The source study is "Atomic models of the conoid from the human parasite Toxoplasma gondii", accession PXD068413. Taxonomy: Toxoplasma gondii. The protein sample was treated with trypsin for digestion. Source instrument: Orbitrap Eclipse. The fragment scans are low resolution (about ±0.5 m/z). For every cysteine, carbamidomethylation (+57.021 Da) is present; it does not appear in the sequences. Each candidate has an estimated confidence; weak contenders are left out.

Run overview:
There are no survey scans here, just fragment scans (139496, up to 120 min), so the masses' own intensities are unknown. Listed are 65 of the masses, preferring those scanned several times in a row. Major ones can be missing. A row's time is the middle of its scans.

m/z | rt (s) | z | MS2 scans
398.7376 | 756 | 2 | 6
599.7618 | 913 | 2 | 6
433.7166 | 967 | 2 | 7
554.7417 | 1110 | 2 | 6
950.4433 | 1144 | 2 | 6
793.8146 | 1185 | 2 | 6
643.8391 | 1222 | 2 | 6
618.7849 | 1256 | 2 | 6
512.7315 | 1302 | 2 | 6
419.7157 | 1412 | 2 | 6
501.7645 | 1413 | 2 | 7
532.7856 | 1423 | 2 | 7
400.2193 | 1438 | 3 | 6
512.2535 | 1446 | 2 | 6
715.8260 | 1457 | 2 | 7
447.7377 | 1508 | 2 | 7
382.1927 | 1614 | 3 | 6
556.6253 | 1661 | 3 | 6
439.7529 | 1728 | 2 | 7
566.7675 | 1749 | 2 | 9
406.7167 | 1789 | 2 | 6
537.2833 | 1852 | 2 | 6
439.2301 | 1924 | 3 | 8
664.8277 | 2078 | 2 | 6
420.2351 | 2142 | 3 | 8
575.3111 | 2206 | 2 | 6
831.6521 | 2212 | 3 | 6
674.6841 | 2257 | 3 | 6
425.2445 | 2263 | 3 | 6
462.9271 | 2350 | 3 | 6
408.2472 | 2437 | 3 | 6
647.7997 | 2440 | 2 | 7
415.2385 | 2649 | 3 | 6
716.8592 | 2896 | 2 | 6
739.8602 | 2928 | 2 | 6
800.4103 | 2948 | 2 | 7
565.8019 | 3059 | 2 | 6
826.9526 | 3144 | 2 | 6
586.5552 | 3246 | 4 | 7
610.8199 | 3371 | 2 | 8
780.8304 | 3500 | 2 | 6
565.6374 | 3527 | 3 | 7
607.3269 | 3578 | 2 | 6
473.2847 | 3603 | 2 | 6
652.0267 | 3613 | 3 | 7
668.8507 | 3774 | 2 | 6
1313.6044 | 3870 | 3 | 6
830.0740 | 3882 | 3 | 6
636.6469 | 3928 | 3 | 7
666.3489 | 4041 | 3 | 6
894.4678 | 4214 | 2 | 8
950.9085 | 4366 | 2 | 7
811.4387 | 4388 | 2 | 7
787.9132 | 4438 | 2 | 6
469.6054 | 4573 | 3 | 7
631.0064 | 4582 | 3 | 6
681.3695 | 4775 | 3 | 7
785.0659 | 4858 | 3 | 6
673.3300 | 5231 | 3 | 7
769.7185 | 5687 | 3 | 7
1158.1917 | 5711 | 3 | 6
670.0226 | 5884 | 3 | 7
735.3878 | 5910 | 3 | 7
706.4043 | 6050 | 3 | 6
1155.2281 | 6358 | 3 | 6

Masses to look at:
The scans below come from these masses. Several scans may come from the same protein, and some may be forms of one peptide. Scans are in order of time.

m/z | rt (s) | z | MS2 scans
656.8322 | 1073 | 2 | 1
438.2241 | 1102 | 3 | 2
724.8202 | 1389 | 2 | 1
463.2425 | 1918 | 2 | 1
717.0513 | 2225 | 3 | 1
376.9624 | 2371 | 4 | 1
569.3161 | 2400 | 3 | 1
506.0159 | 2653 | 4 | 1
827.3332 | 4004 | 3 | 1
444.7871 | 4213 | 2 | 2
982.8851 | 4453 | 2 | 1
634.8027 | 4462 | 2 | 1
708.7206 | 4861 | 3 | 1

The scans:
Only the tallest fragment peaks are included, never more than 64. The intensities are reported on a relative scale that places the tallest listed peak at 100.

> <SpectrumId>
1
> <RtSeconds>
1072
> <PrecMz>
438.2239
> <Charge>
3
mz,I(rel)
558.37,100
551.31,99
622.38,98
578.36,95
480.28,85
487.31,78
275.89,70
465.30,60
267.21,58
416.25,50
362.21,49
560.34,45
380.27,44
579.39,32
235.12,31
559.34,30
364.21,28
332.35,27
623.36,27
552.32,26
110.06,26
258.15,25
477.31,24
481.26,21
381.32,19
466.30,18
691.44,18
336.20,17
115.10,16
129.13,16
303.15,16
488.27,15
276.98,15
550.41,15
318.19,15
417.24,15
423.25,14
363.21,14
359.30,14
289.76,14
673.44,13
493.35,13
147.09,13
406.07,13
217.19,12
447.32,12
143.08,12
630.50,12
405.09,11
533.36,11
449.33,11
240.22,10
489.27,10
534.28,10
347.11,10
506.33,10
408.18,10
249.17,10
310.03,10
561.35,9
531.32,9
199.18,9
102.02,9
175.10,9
Candidates: {"TPHELIAAGM(+15.99)EK": "99%"}
Peaks accounted for: 110.06 -> immonium H, 129.13 -> y1-H2O, 147.09 -> y1, 199.18 -> b2, 258.15 -> y2-H2O, 289.76 -> b5++, 318.19 -> b3-H2O, 336.20 -> b3, 423.25 -> y3, 465.30 -> b4, 466.30 -> b4 13C, 480.28 -> y4, 481.26 -> y4 13C, 551.31 -> y5, 552.32 -> y5 13C, 560.34 -> b5-H2O, 561.35 -> b5-H2O 13C, 578.36 -> b5, 579.39 -> b5 13C, 622.38 -> y6, 623.36 -> y6 13C, 673.44 -> b6-H2O, 691.44 -> b6

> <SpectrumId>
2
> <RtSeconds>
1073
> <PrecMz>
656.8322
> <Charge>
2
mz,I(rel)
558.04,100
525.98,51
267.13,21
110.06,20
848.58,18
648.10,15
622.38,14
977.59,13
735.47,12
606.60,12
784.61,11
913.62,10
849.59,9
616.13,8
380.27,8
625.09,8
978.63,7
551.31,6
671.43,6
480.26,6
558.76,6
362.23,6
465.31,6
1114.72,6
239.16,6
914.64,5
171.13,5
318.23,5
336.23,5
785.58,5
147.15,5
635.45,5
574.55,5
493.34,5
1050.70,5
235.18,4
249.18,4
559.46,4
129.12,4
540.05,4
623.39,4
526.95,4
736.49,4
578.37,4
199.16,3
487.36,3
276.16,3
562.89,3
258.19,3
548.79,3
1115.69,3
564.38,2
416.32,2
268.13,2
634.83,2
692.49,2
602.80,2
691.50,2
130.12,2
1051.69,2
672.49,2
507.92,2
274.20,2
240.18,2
The same neutral mass as scan 1, at another charge and at about the same time. Recurring here: that scan's b3, b4, b5, b6, y1, y4, y5 and y6.
Candidates: {"TPHELIAAGM(+15.99)EK": "99%"}
Peaks accounted for: 110.06 -> immonium H, 129.12 -> y1-H2O, 147.15 -> y1, 171.13 -> a2, 199.16 -> b2, 258.19 -> y2-H2O, 276.16 -> y2, 318.23 -> b3-H2O, 336.23 -> b3, 465.31 -> b4, 480.26 -> y4, 551.31 -> y5, 558.04 -> y10++, 578.37 -> b5, 606.60 -> y11++, 622.38 -> y6, 623.39 -> y6 13C, 648.10 -> prec-H2O++, 691.50 -> b6, 735.47 -> y7, 736.49 -> y7 13C, 848.58 -> y8, 849.59 -> y8 13C, 977.59 -> y9, 978.63 -> y9 13C, 1114.72 -> y10, 1115.69 -> y10 13C

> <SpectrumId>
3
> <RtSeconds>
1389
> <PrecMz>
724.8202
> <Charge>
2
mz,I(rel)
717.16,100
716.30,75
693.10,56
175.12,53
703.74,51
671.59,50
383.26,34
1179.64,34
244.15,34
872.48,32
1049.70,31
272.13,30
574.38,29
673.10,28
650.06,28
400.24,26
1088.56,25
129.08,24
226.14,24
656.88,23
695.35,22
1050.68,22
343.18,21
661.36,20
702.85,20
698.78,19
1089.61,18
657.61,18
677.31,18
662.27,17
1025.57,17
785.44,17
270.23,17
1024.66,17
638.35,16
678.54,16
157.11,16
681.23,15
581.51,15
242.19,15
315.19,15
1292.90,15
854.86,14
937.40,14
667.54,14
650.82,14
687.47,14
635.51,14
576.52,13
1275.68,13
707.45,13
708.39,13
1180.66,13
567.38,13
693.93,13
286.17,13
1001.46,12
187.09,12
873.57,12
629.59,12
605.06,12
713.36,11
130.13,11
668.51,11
Candidates: {"SSSVSESFASSM(+15.99)AR": "99%"}
Peaks accounted for: 157.11 -> b2-H2O or y1-H2O, 175.12 -> y1 or b2, 244.15 -> b3-H2O, 343.18 -> b4-H2O, 567.38 -> y5, 638.35 -> y6, 716.30 -> prec-H2O++, 785.44 -> y7, 872.48 -> y8, 873.57 -> y8 13C, 1001.46 -> y9, 1088.56 -> y10, 1089.61 -> y10 13C

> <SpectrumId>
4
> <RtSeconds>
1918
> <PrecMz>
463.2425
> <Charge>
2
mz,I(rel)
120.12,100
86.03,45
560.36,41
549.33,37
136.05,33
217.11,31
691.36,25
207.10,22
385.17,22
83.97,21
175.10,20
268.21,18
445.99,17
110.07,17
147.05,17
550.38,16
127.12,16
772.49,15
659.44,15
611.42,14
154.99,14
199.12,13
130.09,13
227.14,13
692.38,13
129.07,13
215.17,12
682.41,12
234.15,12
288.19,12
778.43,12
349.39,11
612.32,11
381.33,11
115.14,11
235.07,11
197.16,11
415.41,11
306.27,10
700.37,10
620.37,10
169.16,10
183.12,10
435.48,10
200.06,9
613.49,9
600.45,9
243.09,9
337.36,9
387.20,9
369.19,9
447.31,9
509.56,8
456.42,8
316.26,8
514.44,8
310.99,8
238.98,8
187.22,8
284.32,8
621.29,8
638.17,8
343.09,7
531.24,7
Candidates: {"FSAAPAFSK": "99%"}
Peaks accounted for: 129.07 -> y1-H2O, 130.09 -> y1-NH3, 147.05 -> y1, 207.10 -> a2, 217.11 -> b2-H2O, 234.15 -> y2, 288.19 -> b3-H2O, 306.27 -> b3, 381.33 -> y3, 531.24 -> y5-H2O, 549.33 -> y5, 550.38 -> y5 13C, 620.37 -> y6, 691.36 -> y7, 778.43 -> y8

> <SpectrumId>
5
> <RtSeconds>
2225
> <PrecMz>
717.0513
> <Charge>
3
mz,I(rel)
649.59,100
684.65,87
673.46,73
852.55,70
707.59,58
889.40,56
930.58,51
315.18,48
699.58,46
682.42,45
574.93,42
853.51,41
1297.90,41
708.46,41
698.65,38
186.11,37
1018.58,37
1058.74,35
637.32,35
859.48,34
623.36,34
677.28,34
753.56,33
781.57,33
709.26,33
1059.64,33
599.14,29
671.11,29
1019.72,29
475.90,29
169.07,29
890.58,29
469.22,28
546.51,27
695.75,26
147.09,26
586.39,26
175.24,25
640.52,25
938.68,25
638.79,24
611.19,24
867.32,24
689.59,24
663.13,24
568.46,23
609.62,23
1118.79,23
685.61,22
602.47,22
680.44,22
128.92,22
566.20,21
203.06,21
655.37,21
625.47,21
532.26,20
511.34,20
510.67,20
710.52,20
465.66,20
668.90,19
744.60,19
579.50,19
Candidates: {"VPSGGVAAAAAPAAGAADAGAGAAAKK": "90%"}
Peaks accounted for: 147.09 -> y1, 169.07 -> a2, 510.67 -> b13++, 546.51 -> b14++, 568.46 -> b7, 574.93 -> b15++, 640.52 -> y16-H2O++, 649.59 -> y16++, 655.37 -> y8-H2O, 673.46 -> y8, 710.52 -> b9, 744.60 -> y9, 781.57 -> b10, 852.55 -> b11, 853.51 -> b11 13C, 859.48 -> y10, 867.32 -> b23++, 930.58 -> y11, 1058.74 -> y13, 1297.90 -> y16

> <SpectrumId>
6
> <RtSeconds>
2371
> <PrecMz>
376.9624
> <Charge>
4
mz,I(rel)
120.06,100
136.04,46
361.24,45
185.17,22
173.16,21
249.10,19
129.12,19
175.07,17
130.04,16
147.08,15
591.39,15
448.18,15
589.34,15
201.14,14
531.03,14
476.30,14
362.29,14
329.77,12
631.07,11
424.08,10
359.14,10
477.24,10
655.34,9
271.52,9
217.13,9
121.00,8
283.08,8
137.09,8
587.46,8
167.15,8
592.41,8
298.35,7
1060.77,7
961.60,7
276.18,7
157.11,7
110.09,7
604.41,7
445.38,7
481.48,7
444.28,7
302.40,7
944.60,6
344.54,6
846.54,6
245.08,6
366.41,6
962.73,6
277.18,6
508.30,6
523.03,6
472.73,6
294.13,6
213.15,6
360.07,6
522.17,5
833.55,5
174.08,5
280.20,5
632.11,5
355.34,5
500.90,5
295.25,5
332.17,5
Candidates: {"FPSLVDNKRPGFK": "99%"}
Peaks accounted for: 120.06 -> immonium F, 129.12 -> y1-H2O, 147.08 -> y1, 217.13 -> a2, 245.08 -> b2, 276.18 -> y2-H2O, 283.08 -> y7+++, 294.13 -> y2, 332.17 -> b3, 424.08 -> y7++, 445.38 -> b4, 448.18 -> y4, 481.48 -> y8++, 531.03 -> y9++, 604.41 -> y5, 631.07 -> y11++, 846.54 -> y7, 961.60 -> y8, 1060.77 -> y9

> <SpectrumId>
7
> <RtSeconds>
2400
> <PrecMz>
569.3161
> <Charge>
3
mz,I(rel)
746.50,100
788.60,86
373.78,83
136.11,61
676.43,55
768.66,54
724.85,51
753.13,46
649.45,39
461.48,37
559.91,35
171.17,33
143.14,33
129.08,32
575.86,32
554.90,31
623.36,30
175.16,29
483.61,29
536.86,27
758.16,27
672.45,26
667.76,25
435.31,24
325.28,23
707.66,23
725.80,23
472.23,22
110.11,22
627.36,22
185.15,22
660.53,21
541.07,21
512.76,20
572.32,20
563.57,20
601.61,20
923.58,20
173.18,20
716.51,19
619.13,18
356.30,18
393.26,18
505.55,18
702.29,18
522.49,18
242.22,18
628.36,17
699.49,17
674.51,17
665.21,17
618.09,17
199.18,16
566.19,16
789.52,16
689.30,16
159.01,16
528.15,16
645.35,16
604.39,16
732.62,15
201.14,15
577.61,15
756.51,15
Candidates: {"VASPNTTLHLQQQLR": "99%"}
Peaks accounted for: 110.11 -> immonium H, 143.14 -> a2, 171.17 -> b2, 175.16 -> y1, 461.48 -> b9++, 563.57 -> prec-H2O+++, 672.45 -> y5, 676.43 -> y11++, 724.85 -> y12++, 768.66 -> y13++

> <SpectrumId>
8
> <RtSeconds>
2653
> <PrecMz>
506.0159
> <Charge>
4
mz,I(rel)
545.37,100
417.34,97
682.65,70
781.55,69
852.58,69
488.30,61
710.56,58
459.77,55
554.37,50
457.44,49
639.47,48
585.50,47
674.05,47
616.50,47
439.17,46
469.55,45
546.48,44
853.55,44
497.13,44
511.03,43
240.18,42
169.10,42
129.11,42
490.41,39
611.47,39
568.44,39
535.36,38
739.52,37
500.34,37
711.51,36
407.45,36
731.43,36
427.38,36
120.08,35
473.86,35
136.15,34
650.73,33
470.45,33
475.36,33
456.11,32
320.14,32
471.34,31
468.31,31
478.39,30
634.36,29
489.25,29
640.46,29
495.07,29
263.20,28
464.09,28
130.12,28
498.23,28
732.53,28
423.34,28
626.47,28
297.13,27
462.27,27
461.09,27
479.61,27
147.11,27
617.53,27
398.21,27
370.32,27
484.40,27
Compared with scan 5, the neutral mass is about 128.10 Da lighter. Shared peaks include scan 5's b7, b9, b10, b11, b13++ and y1. Shifted by that mass, divided by the ion's charge: that scan's y8 to 545.37 (y7 here), y9 to 616.50 (y8 here), y10 to 731.43 (y9 here), y16++ to 585.50 (y15++ here).
Candidates: {"VPSGGVAAAAAPAAGAADAGAGAAAK": "98%"}
Peaks accounted for: 147.11 -> y1, 370.32 -> a5, 398.21 -> b5, 417.34 -> y5, 488.30 -> y6, 511.03 -> b13++, 545.37 -> y7, 568.44 -> b7, 585.50 -> y15++, 616.50 -> y8, 639.47 -> b8, 710.56 -> b9, 731.43 -> y9, 781.55 -> b10, 852.58 -> b11, 853.55 -> b11 13C

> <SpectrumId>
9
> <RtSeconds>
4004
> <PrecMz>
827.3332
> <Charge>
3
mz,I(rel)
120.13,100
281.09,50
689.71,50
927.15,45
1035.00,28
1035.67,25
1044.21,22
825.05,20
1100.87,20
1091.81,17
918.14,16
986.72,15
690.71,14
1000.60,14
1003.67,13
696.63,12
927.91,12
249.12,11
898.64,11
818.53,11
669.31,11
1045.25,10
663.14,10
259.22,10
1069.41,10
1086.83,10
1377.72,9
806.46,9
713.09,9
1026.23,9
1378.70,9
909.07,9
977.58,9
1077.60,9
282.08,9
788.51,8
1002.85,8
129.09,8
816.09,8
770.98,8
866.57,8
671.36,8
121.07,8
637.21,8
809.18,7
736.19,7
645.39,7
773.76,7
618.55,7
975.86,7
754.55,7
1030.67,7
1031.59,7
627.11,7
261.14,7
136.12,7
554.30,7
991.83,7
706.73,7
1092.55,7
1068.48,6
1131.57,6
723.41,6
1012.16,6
Candidates: {"EEEKKEEEEEEDDM(+15.99)GFSLFD": "99%"}
Peaks accounted for: 120.13 -> immonium F, 259.22 -> b2, 281.09 -> y2, 645.39 -> b10++, 696.63 -> b17+++, 816.09 -> b13-H2O++, 825.05 -> b13++, 898.64 -> b14++, 927.15 -> b15++, 1000.60 -> b16++, 1035.00 -> b17-H2O++, 1044.21 -> b17++, 1100.87 -> b18++

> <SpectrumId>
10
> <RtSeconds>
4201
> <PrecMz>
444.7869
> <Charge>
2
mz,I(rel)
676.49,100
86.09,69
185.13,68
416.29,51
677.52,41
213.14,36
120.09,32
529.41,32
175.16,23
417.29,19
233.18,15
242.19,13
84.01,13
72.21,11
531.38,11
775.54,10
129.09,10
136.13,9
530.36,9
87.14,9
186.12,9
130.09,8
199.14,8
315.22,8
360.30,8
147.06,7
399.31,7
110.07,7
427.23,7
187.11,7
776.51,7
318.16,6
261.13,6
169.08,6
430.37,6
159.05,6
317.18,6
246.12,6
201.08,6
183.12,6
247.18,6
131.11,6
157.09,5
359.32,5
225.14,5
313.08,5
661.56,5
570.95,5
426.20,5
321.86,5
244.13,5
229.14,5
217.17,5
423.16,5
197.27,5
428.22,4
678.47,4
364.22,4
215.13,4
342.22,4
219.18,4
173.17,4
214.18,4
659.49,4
Candidates: {"LVFLGLAR": "99%"}
Peaks accounted for: 72.21 -> immonium V, 120.09 -> immonium F, 175.16 -> y1, 185.13 -> a2, 213.14 -> b2, 229.14 -> y2-NH3, 246.12 -> y2, 359.32 -> y3, 360.30 -> b3, 399.31 -> y4-NH3, 416.29 -> y4, 417.29 -> y4 13C, 529.41 -> y5, 659.49 -> y6-NH3, 676.49 -> y6, 677.52 -> y6 13C, 775.54 -> y7

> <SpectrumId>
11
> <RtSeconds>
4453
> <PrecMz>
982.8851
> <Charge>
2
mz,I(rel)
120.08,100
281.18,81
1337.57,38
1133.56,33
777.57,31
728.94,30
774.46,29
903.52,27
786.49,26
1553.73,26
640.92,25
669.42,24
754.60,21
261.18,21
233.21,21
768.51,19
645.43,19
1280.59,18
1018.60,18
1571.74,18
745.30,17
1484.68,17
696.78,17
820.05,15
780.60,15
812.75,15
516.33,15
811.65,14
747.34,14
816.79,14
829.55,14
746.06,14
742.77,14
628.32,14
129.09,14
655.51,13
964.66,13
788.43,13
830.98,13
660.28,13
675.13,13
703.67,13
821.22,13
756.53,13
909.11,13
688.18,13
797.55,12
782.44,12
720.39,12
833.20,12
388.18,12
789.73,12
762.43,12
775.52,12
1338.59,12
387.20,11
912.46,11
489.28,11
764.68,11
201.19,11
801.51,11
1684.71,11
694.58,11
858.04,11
Compared with scan 9, the neutral mass is about 515.22 Da lighter. Recurring here: that scan's y2. Shifted by that mass, divided by the ion's charge: scan 9's b14++ to 640.92 (b10++ here), b15++ to 669.42 (b11++ here), b17++ to 786.49 (b13++ here).
Candidates: {"KEEEEEEDDM(+15.99)GFSLFD": "99%"}
Peaks accounted for: 120.08 -> immonium F, 281.18 -> y2, 387.20 -> b3, 516.33 -> b4, 628.32 -> b5-NH3 or y5, 640.92 -> b10++, 645.43 -> b5, 669.42 -> b11++, 756.53 -> b6-H2O, 774.46 -> b6, 775.52 -> b6 13C, 777.57 -> b13-H2O++, 786.49 -> b13++, 903.52 -> b7, 1018.60 -> b8, 1133.56 -> b9, 1280.59 -> b10, 1337.57 -> b11, 1338.59 -> b11 13C, 1484.68 -> b12, 1553.73 -> b13-H2O, 1571.74 -> b13, 1684.71 -> b14

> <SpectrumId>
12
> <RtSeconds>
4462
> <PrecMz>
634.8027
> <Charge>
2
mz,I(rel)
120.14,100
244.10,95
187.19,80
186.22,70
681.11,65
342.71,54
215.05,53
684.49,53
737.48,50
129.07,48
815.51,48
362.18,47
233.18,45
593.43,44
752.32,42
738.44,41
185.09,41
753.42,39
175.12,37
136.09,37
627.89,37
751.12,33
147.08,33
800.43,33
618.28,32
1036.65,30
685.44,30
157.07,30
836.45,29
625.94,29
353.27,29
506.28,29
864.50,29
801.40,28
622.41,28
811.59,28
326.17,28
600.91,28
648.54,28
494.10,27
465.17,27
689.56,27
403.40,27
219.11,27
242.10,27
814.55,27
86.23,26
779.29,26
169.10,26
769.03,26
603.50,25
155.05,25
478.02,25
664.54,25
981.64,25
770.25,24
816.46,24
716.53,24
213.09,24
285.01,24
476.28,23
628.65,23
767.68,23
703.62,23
Candidates: {"DVFAVCAFDPK": "99%"}
Peaks accounted for: 120.14 -> immonium F, 129.07 -> y1-H2O, 147.08 -> y1, 187.19 -> a2, 215.05 -> b2, 244.10 -> y2, 362.18 -> b3, 506.28 -> y4, 625.94 -> prec-H2O++, 737.48 -> y6, 836.45 -> y7

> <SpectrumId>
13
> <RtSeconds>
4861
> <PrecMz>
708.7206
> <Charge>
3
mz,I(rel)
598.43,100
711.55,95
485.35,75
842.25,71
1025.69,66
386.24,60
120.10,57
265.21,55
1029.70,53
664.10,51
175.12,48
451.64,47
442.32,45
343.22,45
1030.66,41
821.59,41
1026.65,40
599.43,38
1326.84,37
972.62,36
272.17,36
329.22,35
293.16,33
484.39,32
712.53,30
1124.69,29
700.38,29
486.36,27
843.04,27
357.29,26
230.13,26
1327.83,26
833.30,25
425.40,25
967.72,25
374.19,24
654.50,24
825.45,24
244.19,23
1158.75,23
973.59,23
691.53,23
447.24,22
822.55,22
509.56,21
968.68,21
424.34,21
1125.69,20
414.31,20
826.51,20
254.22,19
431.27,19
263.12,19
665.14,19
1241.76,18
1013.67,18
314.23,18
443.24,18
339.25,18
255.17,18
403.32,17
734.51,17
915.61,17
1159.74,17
Candidates: {"LSAAVPTASPAEGGGFLLVNPR": "99%"}
Peaks accounted for: 120.10 -> immonium F, 175.12 -> y1, 244.19 -> a3, 254.22 -> b3-H2O or y2-H2O, 272.17 -> b3 or y2, 343.22 -> b4, 386.24 -> y3, 414.31 -> a5, 424.34 -> b5-H2O, 442.32 -> b5, 443.24 -> b5 13C, 485.35 -> y4, 486.36 -> y4 13C, 598.43 -> y5, 599.43 -> y5 13C, 664.10 -> y13++, 711.55 -> y6, 712.53 -> y6 13C, 842.25 -> y17++, 915.61 -> y8, 972.62 -> y9, 973.59 -> y9 13C, 1029.70 -> y10, 1030.66 -> y10 13C, 1158.75 -> y11, 1159.74 -> y11 13C, 1326.84 -> y13, 1327.83 -> y13 13C

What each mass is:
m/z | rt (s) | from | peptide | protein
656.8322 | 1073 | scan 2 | TPHELIAAGM(+15.99)EK | RPP2
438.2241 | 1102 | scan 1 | TPHELIAAGM(+15.99)EK | RPP2
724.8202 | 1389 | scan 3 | SSSVSESFASSM(+15.99)AR | Uncharacterized protein (S8G668)
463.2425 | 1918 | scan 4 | FSAAPAFSK | Uncharacterized protein (S8G668)
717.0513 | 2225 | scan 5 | VPSGGVAAAAAPAAGAADAGAGAAAKK | RPP2
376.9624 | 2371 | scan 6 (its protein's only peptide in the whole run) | FPSLVDNKRPGFK | Protein kish (A0A125YSS4) (rests on one peptide)
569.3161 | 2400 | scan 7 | VASPNTTLHLQQQLR | Uncharacterized protein (S8G668)
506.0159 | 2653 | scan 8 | VPSGGVAAAAAPAAGAADAGAGAAAK | RPP2
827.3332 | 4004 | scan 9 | EEEKKEEEEEEDDM(+15.99)GFSLFD | RPP2
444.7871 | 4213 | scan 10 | LVFLGLAR | Uncharacterized protein (S8G668)
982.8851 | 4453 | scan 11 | KEEEEEEDDM(+15.99)GFSLFD | RPP2
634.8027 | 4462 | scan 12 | DVFAVCAFDPK | Uncharacterized protein (S8G668)
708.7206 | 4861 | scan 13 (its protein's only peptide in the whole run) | LSAAVPTASPAEGGGFLLVNPR | PQ loop repeat-containing protein (S8GTD3) (rests on one peptide)

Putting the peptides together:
- Scans 1, 2, 5, 8, 9 and 11: 5 peptides of Ribosomal protein RPP2 (RPP2, A0A125YFT4). These scans cover residues 52-63 and 67-113 of its 113 residues.
- Scans 3, 4, 7, 10 and 12: 5 peptides of Uncharacterized protein (TGME49_227060, S8G668). These scans cover residues 287-300, 752-760, 870-880, 997-1004 and 1012-1026 of its 1273 residues.